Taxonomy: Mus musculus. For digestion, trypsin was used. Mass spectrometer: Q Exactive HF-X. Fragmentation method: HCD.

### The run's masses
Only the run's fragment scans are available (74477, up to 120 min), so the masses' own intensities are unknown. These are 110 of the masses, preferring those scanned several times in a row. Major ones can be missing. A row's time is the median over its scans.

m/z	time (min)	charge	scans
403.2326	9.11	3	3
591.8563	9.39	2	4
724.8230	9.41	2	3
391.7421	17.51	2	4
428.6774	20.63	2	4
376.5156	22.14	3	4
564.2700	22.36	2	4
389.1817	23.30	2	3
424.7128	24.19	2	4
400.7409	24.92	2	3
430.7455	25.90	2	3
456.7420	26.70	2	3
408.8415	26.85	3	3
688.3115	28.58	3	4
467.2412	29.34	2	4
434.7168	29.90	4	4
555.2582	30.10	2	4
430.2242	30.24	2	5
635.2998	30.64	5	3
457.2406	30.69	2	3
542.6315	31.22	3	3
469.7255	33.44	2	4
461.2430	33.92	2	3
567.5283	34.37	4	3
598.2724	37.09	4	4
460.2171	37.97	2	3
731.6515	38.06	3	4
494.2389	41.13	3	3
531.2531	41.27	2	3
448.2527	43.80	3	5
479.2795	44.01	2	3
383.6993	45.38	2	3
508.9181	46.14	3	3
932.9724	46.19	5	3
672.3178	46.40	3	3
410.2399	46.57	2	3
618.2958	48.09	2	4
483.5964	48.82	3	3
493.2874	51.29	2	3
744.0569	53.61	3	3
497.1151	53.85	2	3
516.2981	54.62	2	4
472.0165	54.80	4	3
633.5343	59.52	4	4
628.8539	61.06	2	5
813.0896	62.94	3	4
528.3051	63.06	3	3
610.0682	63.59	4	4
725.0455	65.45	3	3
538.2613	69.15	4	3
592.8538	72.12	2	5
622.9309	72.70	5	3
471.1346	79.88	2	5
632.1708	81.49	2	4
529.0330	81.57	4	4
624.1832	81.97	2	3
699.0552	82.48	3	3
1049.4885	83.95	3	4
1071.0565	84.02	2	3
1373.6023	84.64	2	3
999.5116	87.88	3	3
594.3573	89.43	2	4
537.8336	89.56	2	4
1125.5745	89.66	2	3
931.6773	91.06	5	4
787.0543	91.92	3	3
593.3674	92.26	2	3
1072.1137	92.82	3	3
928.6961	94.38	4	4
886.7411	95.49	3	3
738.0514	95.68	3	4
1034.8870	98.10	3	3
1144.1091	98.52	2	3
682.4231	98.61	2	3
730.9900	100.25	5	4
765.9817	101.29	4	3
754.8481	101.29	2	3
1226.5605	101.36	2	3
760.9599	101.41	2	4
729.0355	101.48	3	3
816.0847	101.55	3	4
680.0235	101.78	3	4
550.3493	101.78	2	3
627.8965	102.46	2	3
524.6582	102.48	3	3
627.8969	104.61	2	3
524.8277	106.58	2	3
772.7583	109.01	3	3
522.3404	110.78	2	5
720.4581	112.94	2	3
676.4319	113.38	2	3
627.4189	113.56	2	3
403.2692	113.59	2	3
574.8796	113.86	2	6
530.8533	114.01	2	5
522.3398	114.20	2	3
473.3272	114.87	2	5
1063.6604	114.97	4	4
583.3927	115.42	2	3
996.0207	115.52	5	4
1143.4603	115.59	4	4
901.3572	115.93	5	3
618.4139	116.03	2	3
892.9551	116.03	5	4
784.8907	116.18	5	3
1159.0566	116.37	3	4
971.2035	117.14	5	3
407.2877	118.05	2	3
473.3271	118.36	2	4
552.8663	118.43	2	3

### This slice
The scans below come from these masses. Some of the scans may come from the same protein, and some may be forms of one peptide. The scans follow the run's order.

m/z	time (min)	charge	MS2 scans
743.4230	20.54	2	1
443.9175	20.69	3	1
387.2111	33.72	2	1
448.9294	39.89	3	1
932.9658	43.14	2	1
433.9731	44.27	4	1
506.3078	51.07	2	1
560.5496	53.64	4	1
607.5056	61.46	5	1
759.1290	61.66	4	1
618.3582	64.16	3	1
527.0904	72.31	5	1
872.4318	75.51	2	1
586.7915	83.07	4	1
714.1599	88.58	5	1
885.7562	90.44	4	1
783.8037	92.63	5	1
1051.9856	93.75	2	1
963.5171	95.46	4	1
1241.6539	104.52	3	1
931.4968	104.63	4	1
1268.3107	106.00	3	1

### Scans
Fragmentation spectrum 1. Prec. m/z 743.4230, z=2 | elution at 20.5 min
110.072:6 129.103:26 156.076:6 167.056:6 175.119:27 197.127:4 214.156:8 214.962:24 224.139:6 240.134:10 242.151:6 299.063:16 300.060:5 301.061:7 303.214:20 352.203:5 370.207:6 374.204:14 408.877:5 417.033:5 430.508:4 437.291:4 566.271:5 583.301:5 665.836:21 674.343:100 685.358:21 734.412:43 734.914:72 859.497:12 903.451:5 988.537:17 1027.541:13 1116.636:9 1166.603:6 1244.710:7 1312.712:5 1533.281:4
Best match: QLQKEKDLAEKR - secure, 99%
Source protein: U4/U6.U5 tri-snRNP-associated protein 1 (Sart1, Q9Z315)
Assignments: 175.12 y1+, 214.16 a2+, 224.14 b2-H2O+, 242.15 b2+, 303.21 y2+, 352.20 b3-H2O+, 370.21 b3+, 734.41 p-H2O++, 734.91 p-NH3++, 859.50 y7+, 988.54 y8+, 1116.64 y9+, 1166.60 b10-NH3+, 1244.71 y10+

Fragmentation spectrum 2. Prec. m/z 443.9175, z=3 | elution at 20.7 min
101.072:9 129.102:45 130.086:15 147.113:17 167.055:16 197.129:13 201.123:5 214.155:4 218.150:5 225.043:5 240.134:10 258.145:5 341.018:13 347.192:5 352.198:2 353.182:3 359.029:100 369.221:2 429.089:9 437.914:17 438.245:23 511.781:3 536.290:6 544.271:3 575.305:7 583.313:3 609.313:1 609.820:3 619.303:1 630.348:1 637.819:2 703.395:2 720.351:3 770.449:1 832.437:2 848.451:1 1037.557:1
Against scan 1, the neutral mass is about 156.10 Da lighter. Moved by the same mass: that scan's y2+ to 147.11 (y1+ here), y7+ to 703.40 (y6+ here), y8+ to 832.44 (y7+ here).
Best match: QLQKEKDLAEK - secure, 99%
Source protein: U4/U6.U5 tri-snRNP-associated protein 1 (Sart1, Q9Z315)
Assignments: 101.07 a1+, 129.10 y1-H2O+, 130.09 y1-NH3+, 147.11 y1+, 214.16 a2+, 258.15 y2-H2O+, 347.19 y3+, 352.20 y6++, 353.18 b3-NH3+, 369.22 b6-H2O++, 437.91 p-H2O+++, 438.25 p-NH3+++, 536.29 y9-NH3++, 575.31 y5+, 583.31 b10-H2O++, 703.40 y6+, 832.44 y7+, 1037.56 b9-NH3+

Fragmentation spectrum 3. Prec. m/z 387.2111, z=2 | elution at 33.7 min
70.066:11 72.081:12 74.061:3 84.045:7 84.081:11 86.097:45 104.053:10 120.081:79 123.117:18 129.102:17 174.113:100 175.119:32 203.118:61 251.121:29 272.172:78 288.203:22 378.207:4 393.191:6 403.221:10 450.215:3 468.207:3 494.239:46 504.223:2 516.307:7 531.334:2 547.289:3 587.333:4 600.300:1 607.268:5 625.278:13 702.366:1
Best match: ADAEVLR - favoured, 65%
Source protein: Annexin A5 (Anxa5, P48036), if the peptide is right
Assignments: 72.08 V immonium, 84.05 E-H2O immonium, 86.10 L/I immonium, 175.12 y1+, 288.20 y2+, 378.21 p-H2O++, 468.21 b5-H2O+, 516.31 y4+, 702.37 y6+

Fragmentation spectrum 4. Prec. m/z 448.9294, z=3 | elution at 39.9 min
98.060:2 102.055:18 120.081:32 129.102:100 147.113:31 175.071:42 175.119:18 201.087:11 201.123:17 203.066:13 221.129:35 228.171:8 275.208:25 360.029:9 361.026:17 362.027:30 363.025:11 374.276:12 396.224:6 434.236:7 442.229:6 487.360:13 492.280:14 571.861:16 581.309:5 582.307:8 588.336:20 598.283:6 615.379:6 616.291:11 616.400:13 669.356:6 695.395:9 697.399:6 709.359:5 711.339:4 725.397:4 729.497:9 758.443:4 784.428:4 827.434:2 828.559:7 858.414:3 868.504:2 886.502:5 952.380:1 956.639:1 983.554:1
Best match: DSGEKVLEIVKK - secure, 99%
Source protein: U4/U6.U5 tri-snRNP-associated protein 1 (Sart1, Q9Z315)
Assignments: 102.06 E immonium, 129.10 y1-H2O+, 147.11 y1+, 175.07 a2+, 203.07 b2+, 275.21 y2+, 374.28 y3+, 487.36 y4+, 571.86 y10++, 598.28 b6-H2O+, 615.38 y11++, 616.29 b6+, 616.40 y5+, 729.50 y6+, 828.56 y7+, 858.41 b8+, 956.64 y8+

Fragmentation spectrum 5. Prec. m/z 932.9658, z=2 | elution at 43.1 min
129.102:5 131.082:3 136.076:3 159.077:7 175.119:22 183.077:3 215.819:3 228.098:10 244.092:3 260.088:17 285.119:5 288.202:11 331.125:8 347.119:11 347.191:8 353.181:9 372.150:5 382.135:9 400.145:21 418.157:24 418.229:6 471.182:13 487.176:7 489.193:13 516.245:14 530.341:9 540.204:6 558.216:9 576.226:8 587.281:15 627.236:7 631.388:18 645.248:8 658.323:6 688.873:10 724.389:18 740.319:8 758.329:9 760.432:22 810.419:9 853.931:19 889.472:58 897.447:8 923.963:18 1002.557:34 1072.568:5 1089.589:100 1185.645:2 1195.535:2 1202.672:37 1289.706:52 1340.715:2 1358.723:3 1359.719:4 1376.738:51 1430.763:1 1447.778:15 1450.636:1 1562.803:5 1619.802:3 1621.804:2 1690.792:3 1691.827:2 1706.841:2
Best match: ASSGDASSLSIEETNKLR - secure, 99%
Source protein: U4/U6.U5 tri-snRNP-associated protein 1 (Sart1, Q9Z315)
Assignments: 131.08 a2+, 159.08 b2+, 175.12 y1+, 228.10 b3-H2O+, 244.09 GDA internal, 260.09 SGD internal, 285.12 b4-H2O+, 288.20 y2+, 331.13 SGDA internal, 347.12 SSGD internal, 400.15 b5-H2O+, 418.16 b5+, 471.18 b6-H2O+, 489.19 b6+, 530.34 y4+, 558.22 b7-H2O+, 576.23 b7+, 631.39 y5+, 645.25 b8-H2O+, 688.87 y12++, 724.39 y13++, 758.33 b9-H2O+, 760.43 y6+, 810.42 y15++, 853.93 y16++, 889.47 y7+, 897.45 y17++, 923.96 p-H2O++, 1002.56 y8+, 1072.57 y9-NH3+, 1089.59 y9+, 1185.65 y10-NH3+, 1202.67 y10+, 1289.71 y11+, 1358.72 y12-H2O+, 1359.72 y12-NH3+, 1376.74 y12+, 1447.78 y13+, 1562.80 y14+, 1706.84 y16+

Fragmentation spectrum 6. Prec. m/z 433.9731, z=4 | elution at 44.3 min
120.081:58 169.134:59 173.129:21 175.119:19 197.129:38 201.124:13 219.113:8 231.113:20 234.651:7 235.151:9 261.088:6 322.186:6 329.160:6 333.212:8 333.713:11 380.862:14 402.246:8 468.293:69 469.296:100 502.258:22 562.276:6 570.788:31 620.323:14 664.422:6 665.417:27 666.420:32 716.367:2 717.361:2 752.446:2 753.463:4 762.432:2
Best match: QFAFVHMRENAGAVR - probable, 90%
Source protein: RNA-binding protein 14 (Rbm14, Q8C2Q3)
Assignments: 120.08 F immonium, 175.12 y1+, 329.16 b3-H2O+, 380.86 y10+++, 402.25 y4+, 502.26 y9++, 562.28 y10-NH3++, 570.79 y10++, 620.32 y11++, 716.37 y7+

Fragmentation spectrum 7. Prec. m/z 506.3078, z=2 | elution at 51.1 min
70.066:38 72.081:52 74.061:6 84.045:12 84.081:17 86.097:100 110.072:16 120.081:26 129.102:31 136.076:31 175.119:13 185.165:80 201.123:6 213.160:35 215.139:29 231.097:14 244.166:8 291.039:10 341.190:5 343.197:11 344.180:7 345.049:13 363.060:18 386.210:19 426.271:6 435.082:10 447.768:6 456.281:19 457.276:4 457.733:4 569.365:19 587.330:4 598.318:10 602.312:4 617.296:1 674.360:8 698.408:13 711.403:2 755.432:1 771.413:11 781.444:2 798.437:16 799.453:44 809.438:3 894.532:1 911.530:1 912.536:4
Best match: VLTEIIASR[Label:13C(6)15N(4)] - secure, 99%
Source protein: Annexin A5 (Anxa5, P48036)
Assignments: 72.08 V immonium, 74.06 T immonium, 84.05 E-H2O immonium, 86.10 L/I immonium, 185.17 a2+, 213.16 b2+, 215.14 LT internal, 231.10 TE internal, 341.19 y6-NH3++, 343.20 y3+, 344.18 LTE internal, 447.77 y8-H2O++, 456.28 y4+, 569.37 y5+, 698.41 y6+, 781.44 y7-H2O+, 799.45 y7+, 894.53 y8-H2O+, 912.54 y8+

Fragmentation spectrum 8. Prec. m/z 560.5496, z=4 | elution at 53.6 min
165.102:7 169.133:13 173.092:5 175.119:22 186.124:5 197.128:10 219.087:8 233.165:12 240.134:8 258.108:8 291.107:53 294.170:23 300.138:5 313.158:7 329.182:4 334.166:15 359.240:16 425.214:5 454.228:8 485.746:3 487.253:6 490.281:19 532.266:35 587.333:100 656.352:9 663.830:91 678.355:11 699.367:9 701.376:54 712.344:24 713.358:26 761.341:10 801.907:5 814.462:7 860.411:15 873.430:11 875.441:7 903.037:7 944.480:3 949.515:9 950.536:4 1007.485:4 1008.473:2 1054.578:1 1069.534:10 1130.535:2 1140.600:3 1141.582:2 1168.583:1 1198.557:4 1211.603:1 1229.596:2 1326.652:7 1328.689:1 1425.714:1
Best match: KEAGTKEEPVAADVINPMALR - secure, 99%
Source protein: U4/U6.U5 tri-snRNP-associated protein 1 (Sart1, Q9Z315)
Assignments: 169.13 PV-CO internal, 175.12 y1+, 197.13 PV internal, 240.13 b2-H2O+, 258.11 EAG internal, 294.17 y5++, 300.14 PMA internal, 329.18 b3+, 359.24 y3+, 454.23 PVAAD internal, 485.75 b9++, 487.25 b5+, 490.28 y4+, 587.33 y5+, 663.83 b13++, 701.38 y6+, 713.36 b14++, 814.46 y7+, 873.43 b8+, 1140.60 b11+, 1326.65 b13+, 1425.71 b14+

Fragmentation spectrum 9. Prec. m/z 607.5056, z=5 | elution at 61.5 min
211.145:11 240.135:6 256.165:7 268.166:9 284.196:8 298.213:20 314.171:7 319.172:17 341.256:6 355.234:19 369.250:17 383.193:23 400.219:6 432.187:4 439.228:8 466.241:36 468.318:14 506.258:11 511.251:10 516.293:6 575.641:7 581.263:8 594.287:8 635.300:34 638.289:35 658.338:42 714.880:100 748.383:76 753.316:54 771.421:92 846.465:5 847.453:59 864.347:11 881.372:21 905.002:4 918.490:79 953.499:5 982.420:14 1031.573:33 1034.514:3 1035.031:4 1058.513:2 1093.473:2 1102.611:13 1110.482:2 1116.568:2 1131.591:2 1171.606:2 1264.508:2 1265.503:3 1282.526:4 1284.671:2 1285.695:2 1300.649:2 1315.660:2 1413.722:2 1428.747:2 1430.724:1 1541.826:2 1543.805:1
Best match: KEKEVIMRADDLLPLGDQTQDGDFGSR - secure, 99%
Source protein: U4/U6.U5 tri-snRNP-associated protein 1 (Sart1, Q9Z315)
Assignments: 211.15 LP internal, 240.14 b2-H2O+, 268.17 PLG internal, 319.17 y3+, 383.19 PLGD internal, 432.19 y8-H2O++, 439.23 b11+++, 466.24 y4+, 511.25 PLGDQ internal, 581.26 y5+, 638.29 y6+, 658.34 b11++, 714.88 b12++, 753.32 y7+, 771.42 b13++, 864.35 y8-NH3+, 881.37 y8+, 905.00 b16++, 953.50 b17-H2O++, 982.42 y9+, 1110.48 y10+, 1264.51 y12-H2O+, 1265.50 y12-NH3+, 1282.53 y12+, 1315.66 b11+, 1428.75 b12+, 1541.83 b13+
Further peaks fit a co-eluting peptide: IAIAVLEETTR [z=2] - 298.21 b3+, 369.25 b4+, 468.32 b5+, 506.26 y4+, 635.30 y5+, 748.38 y6+, 847.45 y7+, 918.49 y8+, 1031.57 y9+, 1102.61 y10+

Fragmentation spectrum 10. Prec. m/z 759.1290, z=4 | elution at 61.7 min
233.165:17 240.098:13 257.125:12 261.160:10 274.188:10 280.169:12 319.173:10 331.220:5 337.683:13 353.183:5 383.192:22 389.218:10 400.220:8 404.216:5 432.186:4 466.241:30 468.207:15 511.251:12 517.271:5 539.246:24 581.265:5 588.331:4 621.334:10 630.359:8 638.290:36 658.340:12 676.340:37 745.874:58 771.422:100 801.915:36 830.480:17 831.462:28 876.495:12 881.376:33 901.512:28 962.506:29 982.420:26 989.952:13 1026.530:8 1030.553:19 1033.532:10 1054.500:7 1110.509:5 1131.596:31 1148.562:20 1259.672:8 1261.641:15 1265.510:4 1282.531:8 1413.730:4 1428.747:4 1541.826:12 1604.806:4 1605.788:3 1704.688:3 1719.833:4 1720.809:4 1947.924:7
Same neutral mass as scan 9, at another charge and at about the same time. Recurring here: that scan's b13++, y3+, y4+, y5+, y6+, y8+, y9+ and y12+.
Best match: KEKEVIMRADDLLPLGDQTQDGDFGSR - probable, 90%
Source protein: U4/U6.U5 tri-snRNP-associated protein 1 (Sart1, Q9Z315)
Assignments: 319.17 y3+, 383.19 PLGD internal, 432.19 y8-H2O++, 466.24 y4+, 511.25 PLGDQ internal, 581.27 y5+, 638.29 y6+, 658.34 b11++, 771.42 b13++, 876.50 b15++, 881.38 y8+, 962.51 b17++, 982.42 y9+, 1026.53 b18++, 1265.51 y12-NH3+, 1282.53 y12+, 1428.75 b12+, 1541.83 b13+

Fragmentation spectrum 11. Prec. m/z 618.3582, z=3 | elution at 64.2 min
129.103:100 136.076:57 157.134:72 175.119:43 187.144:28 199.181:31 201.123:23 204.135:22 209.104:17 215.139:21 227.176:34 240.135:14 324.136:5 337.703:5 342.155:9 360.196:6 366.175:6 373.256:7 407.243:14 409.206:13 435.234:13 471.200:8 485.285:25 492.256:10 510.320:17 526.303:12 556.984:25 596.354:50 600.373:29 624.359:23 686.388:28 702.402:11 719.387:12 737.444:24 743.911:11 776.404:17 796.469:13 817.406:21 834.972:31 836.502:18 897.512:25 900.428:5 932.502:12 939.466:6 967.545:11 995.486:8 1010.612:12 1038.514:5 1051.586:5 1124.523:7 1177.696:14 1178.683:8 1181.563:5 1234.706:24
Best match: AIPSLHGPLMVLNHVVR - secure, 99%
Source protein: Ran GTPase-activating protein 1 (Rangap1, P46061)
Assignments: 157.13 a2+, 175.12 y1+, 373.26 y3+, 435.23 PSLH internal, 492.26 PSLHG internal, 510.32 y4+, 556.98 y15+++, 624.36 y5+, 686.39 y12++, 737.44 y6+, 834.97 y15++, 836.50 y7+, 967.55 y8+, 1177.70 y10+, 1234.71 y11+

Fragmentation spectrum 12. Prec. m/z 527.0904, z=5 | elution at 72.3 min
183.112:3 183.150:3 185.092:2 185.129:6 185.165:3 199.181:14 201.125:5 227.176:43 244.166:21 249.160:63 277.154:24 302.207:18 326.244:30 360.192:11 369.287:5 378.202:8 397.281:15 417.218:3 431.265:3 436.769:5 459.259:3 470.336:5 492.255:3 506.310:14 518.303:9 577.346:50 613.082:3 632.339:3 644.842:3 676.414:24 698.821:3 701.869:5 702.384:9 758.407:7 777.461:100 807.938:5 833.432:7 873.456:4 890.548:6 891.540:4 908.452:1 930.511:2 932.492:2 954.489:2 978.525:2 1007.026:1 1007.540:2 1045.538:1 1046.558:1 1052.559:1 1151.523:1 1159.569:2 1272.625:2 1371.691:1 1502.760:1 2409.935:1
Best match: AIPSLHGPLMVLNHVVRQDYFPK - probable, 90%
Source protein: Ran GTPase-activating protein 1 (Rangap1, P46061)
Assignments: 185.13 b2+, 244.17 y2+, 644.84 y10++, 701.87 y11++, 758.41 y12++, 807.94 y13++, 873.46 y14++, 978.53 y16++, 1007.03 y17++, 1052.56 y8+
Further peaks fit a co-eluting peptide: YLTVAAIFR [z=2] - 277.15 b2+, 378.20 b3+, 506.31 y4+, 577.35 y5+, 676.41 y6+, 777.46 y7+, 890.55 y8+

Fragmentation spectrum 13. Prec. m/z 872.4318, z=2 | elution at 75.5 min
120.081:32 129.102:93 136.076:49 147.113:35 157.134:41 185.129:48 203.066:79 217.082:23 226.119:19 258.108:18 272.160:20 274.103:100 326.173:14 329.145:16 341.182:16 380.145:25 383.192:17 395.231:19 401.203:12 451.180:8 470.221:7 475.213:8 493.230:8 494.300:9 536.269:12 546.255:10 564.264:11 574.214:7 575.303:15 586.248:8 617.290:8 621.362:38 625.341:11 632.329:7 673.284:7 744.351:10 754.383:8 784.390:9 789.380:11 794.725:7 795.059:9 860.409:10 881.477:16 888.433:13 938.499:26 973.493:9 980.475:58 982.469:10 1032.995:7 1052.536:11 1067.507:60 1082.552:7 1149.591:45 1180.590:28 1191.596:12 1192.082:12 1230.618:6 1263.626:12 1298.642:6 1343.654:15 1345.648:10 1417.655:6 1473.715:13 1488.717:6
Best match: LASEYLSPEEMVTFK - secure, 99%
Source protein: U4/U6.U5 tri-snRNP-associated protein 1 (Sart1, Q9Z315)
Assignments: 120.08 F immonium, 129.10 y1-H2O+, 136.08 Y immonium, 147.11 y1+, 157.13 a2+, 185.13 b2+, 272.16 b3+, 380.15 SEY internal, 383.19 b4-H2O+, 395.23 y3+, 401.20 b4+, 451.18 ASEY internal, 493.23 SEYL internal, 494.30 y4+, 536.27 a5+, 546.26 b5-H2O+, 564.26 b5+, 625.34 y5+, 754.38 y6+, 980.48 y8+, 1067.51 y9+, 1180.59 y10+, 1343.65 y11+

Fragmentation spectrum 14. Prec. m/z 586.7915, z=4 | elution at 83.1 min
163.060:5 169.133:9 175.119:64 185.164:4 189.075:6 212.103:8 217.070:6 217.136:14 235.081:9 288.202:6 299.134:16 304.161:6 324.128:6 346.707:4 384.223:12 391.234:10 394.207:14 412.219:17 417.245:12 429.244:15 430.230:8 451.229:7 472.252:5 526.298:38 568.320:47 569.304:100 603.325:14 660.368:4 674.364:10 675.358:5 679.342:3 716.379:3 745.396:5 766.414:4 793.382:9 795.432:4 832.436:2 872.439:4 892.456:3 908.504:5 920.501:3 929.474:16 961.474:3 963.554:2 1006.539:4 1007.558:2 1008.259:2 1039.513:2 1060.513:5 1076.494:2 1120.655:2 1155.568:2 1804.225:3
Best match: IKTLGEDDPWLDDTAAWIER - secure, 99%
Source protein: U4/U6.U5 tri-snRNP-associated protein 1 (Sart1, Q9Z315)
Assignments: 175.12 y1+, 304.16 y2+, 417.25 y3+, 603.33 y4+, 674.36 y5+, 745.40 y6+, 872.44 b8+, 961.47 y8+, 1076.49 y9+, 1155.57 b10+

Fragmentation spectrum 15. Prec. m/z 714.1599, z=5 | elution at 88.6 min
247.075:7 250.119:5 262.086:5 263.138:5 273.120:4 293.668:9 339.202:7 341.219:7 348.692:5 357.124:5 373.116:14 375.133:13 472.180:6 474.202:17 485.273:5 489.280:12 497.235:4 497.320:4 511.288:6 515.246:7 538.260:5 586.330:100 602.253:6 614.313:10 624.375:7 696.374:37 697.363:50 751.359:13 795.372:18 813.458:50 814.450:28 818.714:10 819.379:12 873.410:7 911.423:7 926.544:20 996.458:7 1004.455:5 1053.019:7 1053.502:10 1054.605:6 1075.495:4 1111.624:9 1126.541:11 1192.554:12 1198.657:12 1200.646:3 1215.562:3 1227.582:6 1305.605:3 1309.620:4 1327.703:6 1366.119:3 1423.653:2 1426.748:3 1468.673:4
Best match: IATPQIVINYAMFLEEHKYFEESFKAYER - probable, 90%
Source protein: Pre-mRNA-splicing factor SYF1 (Xab2, Q9DCD2)
Assignments: 511.29 b5+, 515.25 y8++, 538.26 y4+, 624.38 b6+, 751.36 y17+++, 818.71 y19+++, 996.46 y15++, 1053.02 y16++, 1126.54 y17++, 1227.58 y19++, 1305.61 y10+, 1366.12 y21++, 1468.67 y11+

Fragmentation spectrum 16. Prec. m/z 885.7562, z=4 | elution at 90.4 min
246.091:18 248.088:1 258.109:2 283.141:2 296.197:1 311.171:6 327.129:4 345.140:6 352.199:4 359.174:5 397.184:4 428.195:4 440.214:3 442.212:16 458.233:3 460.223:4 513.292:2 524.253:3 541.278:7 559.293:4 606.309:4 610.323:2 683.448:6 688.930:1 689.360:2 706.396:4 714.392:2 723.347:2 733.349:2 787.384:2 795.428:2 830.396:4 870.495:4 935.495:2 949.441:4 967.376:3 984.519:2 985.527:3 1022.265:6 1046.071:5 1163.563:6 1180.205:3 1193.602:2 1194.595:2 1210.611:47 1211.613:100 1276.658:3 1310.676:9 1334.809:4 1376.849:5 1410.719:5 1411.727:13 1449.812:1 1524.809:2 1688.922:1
Best match: TSSSIPANNPLVTQLLQGKDVPLEQILPKPLTK - uncertain, 60%
Source protein: Putative Polycomb group protein ASXL2 (Asxl2, Q8BZ32), if the peptide is right
Assignments: 258.11 b3-H2O+, 345.14 b4-H2O+, 458.23 b5-H2O+, 683.45 y6+, 688.93 y12++, 1022.27 y28+++, 1180.21 y21++, 1334.81 y24++, 1376.85 y12+, 1410.72 b14+, 1688.92 b32-NH3++

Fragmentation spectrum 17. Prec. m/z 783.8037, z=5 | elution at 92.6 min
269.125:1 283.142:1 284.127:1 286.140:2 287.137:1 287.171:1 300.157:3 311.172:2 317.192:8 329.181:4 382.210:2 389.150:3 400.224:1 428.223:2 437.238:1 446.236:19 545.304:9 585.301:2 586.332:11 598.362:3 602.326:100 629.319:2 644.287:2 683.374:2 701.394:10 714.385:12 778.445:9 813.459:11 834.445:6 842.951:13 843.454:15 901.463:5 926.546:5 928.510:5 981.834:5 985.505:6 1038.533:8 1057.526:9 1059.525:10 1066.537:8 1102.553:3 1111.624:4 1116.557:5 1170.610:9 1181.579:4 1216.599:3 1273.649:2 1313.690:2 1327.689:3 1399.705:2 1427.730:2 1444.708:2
Best match: LNTAEDAKDVIKEIEEFDGLEALRLEGNTVGVEAAR - probable, 90%
Source protein: Ran GTPase-activating protein 1 (Rangap1, P46061)
Assignments: 269.13 NTA-H2O internal, 286.14 DGL internal, 287.14 NTA internal, 300.16 GLE internal, 311.17 b3-H2O+, 317.19 y3+, 329.18 b3+, 382.21 b4-H2O+, 400.22 b4+, 428.22 y4-H2O+, 446.24 y4+, 545.30 y5+, 585.30 y6-NH3+, 602.33 y6+, 644.29 b6+, 683.37 y7-H2O+, 701.39 y7+, 714.39 b13++, 778.45 y15++, 834.45 y16-NH3++, 842.95 y16++, 843.45 y16++ isotope, 985.51 y19++, 1038.53 b28+++, 1057.53 b10+, 1059.53 b19++, 1102.55 y11+, 1170.61 b11+, 1427.73 b13+

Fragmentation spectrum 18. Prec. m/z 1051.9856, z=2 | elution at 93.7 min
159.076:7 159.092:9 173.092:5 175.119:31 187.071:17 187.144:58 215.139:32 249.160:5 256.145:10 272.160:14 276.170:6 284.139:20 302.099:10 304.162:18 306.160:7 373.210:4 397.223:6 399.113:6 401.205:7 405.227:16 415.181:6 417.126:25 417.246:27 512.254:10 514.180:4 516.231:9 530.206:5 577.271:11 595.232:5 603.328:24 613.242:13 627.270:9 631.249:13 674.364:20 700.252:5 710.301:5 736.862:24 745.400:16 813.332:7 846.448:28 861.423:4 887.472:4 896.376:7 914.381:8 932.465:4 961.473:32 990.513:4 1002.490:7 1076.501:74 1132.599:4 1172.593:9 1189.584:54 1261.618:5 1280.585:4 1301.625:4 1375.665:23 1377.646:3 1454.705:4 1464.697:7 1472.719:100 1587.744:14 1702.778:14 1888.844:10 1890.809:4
Against scan 14, this peptide measures about 241.18 Da lighter. Shared peaks include that scan's y1+, y2+, y3+, y4+, y5+, y6+, y8+ and y9+. Moved by the same mass: that scan's b10+ to 914.38 (b8+ here).
Best match: TLGEDDPWLDDTAAWIER - secure, 99%
Source protein: U4/U6.U5 tri-snRNP-associated protein 1 (Sart1, Q9Z315)
Assignments: 159.08 GE-CO internal, 159.09 W immonium, 173.09 TA internal, 175.12 y1+, 187.07 GE internal, 187.14 a2+, 215.14 b2+, 256.15 PW-CO internal, 272.16 b3+, 284.14 PW internal, 302.10 GED internal, 304.16 y2+, 373.21 a4+, 397.22 PWL internal, 401.21 b4+, 415.18 LGED internal, 417.13 GEDD internal, 417.25 y3+, 512.25 DPWL internal, 516.23 b5+, 603.33 y4+, 613.24 b6-H2O+, 674.36 y5+, 710.30 b7-H2O+, 736.86 y12++, 745.40 y6+, 846.45 y7+, 896.38 b8-H2O+, 914.38 b8+, 961.47 y8+, 1076.50 y9+, 1189.58 y10+, 1375.67 y11+, 1454.71 y12-H2O+, 1472.72 y12+, 1587.74 y13+, 1702.78 y14+, 1888.84 y16+

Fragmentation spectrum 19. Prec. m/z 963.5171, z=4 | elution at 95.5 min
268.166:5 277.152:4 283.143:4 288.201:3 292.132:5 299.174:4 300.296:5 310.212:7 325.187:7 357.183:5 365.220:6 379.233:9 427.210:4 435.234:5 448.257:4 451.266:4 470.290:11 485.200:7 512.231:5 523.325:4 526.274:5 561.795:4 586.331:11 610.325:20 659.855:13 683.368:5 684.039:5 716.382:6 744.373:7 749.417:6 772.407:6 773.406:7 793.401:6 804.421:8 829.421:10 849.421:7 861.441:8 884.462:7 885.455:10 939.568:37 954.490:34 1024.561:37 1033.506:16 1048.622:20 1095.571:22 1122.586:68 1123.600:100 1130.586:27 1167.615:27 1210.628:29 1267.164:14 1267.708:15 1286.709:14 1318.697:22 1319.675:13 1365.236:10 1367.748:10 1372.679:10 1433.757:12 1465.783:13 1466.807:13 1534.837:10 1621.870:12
Best match: KILDPNSGEPAPVLSSPTPTDLSTFLSFPSPEKLLR - probable, 90%
Source protein: Ran GTPase-activating protein 1 (Rangap1, P46061)
Assignments: 268.17 APV internal, 288.20 y2+, 310.21 PVL internal, 365.22 PAPV internal, 470.29 b4+, 485.20 PNSGE internal, 512.23 PTPTD internal, 526.27 b10++, 561.80 b11++, 610.33 b12++, 659.86 b13++, 683.37 y18+++, 716.38 b14++, 749.42 y20+++, 939.57 y8+, 954.49 b9+, 1024.56 y18++, 1095.57 y31+++, 1122.59 b11+, 1123.60 y20++, 1210.63 y22++, 1267.16 y23++, 1318.70 b13+, 1365.24 y25++, 1534.84 y13+, 1621.87 y14+

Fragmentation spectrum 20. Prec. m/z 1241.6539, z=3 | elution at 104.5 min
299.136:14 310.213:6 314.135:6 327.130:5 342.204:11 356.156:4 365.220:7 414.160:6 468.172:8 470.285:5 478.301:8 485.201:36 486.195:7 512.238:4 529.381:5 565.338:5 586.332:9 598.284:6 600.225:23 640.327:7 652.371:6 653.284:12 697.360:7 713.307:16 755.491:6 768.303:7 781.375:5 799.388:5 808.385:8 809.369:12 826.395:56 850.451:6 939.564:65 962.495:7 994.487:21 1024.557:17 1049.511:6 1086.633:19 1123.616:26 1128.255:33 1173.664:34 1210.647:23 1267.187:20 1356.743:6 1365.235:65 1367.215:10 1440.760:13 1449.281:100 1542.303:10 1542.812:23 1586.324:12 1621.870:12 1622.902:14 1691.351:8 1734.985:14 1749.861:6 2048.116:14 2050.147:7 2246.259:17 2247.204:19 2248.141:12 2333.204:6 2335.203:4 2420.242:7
Relative to scan 19, the neutral mass is about 128.10 Da lighter. The peaks in common include that scan's y8+, y14+, y18++, y20++, y22++, y23++ and y25++. Shifted by that mass: that scan's b9+ to 826.40 (b8+ here), b11+ to 994.49 (b10+ here).
Best match: ILDPNSGEPAPVLSSPTPTDLSTFLSFPSPEKLLR - secure, 99%
Source protein: Ran GTPase-activating protein 1 (Rangap1, P46061)
Assignments: 299.14 PNS internal, 310.21 PVL internal, 314.14 PTD internal, 327.13 DPN internal, 342.20 b3+, 356.16 PNSG internal, 365.22 PAPV internal, 414.16 DPNS internal, 470.29 y8++, 478.30 PAPVL internal, 485.20 PNSGE internal, 512.24 PTPTD internal, 529.38 y4+, 565.34 PAPVLS internal, 640.33 b6+, 652.37 PSPEKL internal, 697.36 b7+, 755.49 y6+, 808.39 b8-H2O+, 809.37 b8-NH3+, 826.40 b8+, 939.56 y8+, 994.49 b10+, 1024.56 y18++, 1086.63 y9+, 1123.62 y20++, 1173.66 y10+, 1210.65 y22++, 1267.19 y23++, 1356.74 y25-NH3++, 1365.24 y25++, 1440.76 y27-NH3++, 1449.28 y27++, 1542.30 y29++, 1542.81 y29++ isotope, 1621.87 y14+, 1691.35 y32++, 1734.99 y15+, 2048.12 y18+, 2333.20 y21+, 2420.24 y22+

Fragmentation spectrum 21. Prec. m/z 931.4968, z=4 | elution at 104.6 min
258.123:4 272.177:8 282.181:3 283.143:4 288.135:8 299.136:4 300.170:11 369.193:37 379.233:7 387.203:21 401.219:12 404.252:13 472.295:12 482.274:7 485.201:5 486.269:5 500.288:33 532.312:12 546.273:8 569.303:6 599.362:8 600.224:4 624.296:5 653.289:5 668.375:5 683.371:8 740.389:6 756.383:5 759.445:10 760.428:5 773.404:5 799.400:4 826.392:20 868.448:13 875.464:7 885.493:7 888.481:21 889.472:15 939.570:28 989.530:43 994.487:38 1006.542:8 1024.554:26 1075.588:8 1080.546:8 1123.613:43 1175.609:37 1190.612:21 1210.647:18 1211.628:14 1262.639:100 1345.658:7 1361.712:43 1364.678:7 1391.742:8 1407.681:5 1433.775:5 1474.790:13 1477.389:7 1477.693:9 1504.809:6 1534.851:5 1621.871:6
Same neutral mass as scan 20, in a different charge state and at about the same time. The peaks in common include scan 20's b8+, b10+, y8+, y14+, y18++, y20++ and y22++.
Best match: ILDPNSGEPAPVLSSPTPTDLSTFLSFPSPEKLLR - probable, 90%
Source protein: Ran GTPase-activating protein 1 (Rangap1, P46061)
Assignments: 299.14 PNS internal, 485.20 PNSGE internal, 683.37 y18+++, 826.39 b8+, 939.57 y8+, 994.49 b10+, 1024.55 y18++, 1123.61 y20++, 1190.61 b12+, 1210.65 y22++, 1391.74 y26-H2O++, 1504.81 y28-H2O++, 1534.85 y13+, 1621.87 y14+

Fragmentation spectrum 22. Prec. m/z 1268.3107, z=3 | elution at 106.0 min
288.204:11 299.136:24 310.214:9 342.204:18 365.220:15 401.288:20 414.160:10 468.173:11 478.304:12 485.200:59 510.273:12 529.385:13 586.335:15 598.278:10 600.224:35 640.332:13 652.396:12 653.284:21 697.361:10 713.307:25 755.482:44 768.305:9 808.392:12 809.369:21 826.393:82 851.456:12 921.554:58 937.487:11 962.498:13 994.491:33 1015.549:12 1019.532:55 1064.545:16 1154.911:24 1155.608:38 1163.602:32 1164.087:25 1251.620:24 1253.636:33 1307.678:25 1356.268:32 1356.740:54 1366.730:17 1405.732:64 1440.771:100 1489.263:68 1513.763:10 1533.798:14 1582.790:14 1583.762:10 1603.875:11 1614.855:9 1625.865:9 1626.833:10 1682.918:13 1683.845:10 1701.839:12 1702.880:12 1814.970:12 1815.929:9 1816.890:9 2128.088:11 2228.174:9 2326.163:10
Relative to scan 21, this peptide measures about 79.95 Da heavier. The peaks in common include scan 21's b8+ and b10+. Moved by the same mass, divided by the ion's charge: scan 21's y8+ to 1019.53, y14+ to 1701.84, y18++ to 1064.55, y20++ to 1163.60.
Best match: ILDPNSGEPAPVLSSPTPTDLSTFLSFPS[Phospho]PEKLLR - secure, 99%
Source protein: Ran GTPase-activating protein 1 (Rangap1, P46061)
Assignments: 288.20 y2+, 299.14 PNS internal, 310.21 PVL internal, 342.20 b3+, 365.22 PAPV internal, 401.29 y3+, 478.30 PAPVL internal, 485.20 PNSGE internal, 510.27 y8++, 529.39 y4+, 640.33 b6+, 697.36 b7+, 755.48 y6+, 808.39 b8-H2O+, 809.37 b8-NH3+, 826.39 b8+, 921.55 y8-H3PO4+, 994.49 b10+, 1015.55 y18-H3PO4++, 1019.53 y8+, 1064.55 y18++, 1163.60 y20++, 1253.64 y10+, 1356.27 y25-H3PO4++, 1366.73 y11+, 1440.77 y26++, 1489.26 y27++, 1513.76 y12+, 1603.88 y14-H3PO4+, 1614.86 y13+, 1683.85 y14-H2O+, 1701.84 y14+, 1814.97 y15+, 2128.09 y18+, 2228.17 y20-H3PO4+, 2326.16 y20+

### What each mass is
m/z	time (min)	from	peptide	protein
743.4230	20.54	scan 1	QLQKEKDLAEKR	Sart1
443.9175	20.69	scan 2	QLQKEKDLAEK	Sart1
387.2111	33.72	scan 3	ADAEVLR (uncertain)	Anxa5, if the peptide is right
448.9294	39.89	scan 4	DSGEKVLEIVKK	Sart1
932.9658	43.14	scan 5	ASSGDASSLSIEETNKLR	Sart1
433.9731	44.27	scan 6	QFAFVHMRENAGAVR	Rbm14
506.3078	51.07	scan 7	VLTEIIASR[Label:13C(6)15N(4)]	Anxa5
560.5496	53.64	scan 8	KEAGTKEEPVAADVINPMALR	Sart1
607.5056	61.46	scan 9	KEKEVIMRADDLLPLGDQTQDGDFGSR	Sart1
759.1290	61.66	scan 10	KEKEVIMRADDLLPLGDQTQDGDFGSR	Sart1
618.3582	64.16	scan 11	AIPSLHGPLMVLNHVVR	Rangap1
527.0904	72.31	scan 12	AIPSLHGPLMVLNHVVRQDYFPK	Rangap1
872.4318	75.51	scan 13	LASEYLSPEEMVTFK	Sart1
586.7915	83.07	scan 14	IKTLGEDDPWLDDTAAWIER	Sart1
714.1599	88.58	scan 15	IATPQIVINYAMFLEEHKYFEESFKAYER	Xab2
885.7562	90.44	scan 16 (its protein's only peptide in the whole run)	TSSSIPANNPLVTQLLQGKDVPLEQILPKPLTK (uncertain)	Asxl2, if the peptide is right (rests on one peptide)
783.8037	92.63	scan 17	LNTAEDAKDVIKEIEEFDGLEALRLEGNTVGVEAAR	Rangap1
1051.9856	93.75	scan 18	TLGEDDPWLDDTAAWIER	Sart1
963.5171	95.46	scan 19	KILDPNSGEPAPVLSSPTPTDLSTFLSFPSPEKLLR	Rangap1
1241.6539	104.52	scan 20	ILDPNSGEPAPVLSSPTPTDLSTFLSFPSPEKLLR	Rangap1
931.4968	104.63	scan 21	ILDPNSGEPAPVLSSPTPTDLSTFLSFPSPEKLLR	Rangap1
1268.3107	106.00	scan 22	ILDPNSGEPAPVLSSPTPTDLSTFLSFPS[Phospho]PEKLLR	Rangap1

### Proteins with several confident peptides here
- Scans 1, 2, 4, 5, 8, 9, 10, 13, 14 and 18: 9 peptides of U4/U6.U5 tri-snRNP-associated protein 1 (Sart1, Q9Z315). These scans cover residues 110-127, 142-162, 187-206, 209-220, 386-400, 412-438 and 526-537 of its 806 residues.
- Scans 11, 12, 17, 19, 20, 21 and 22: 5 peptides of Ran GTPase-activating protein 1 (Rangap1, P46061). These scans cover residues 32-67, 415-450 and 533-555 of its 589 residues.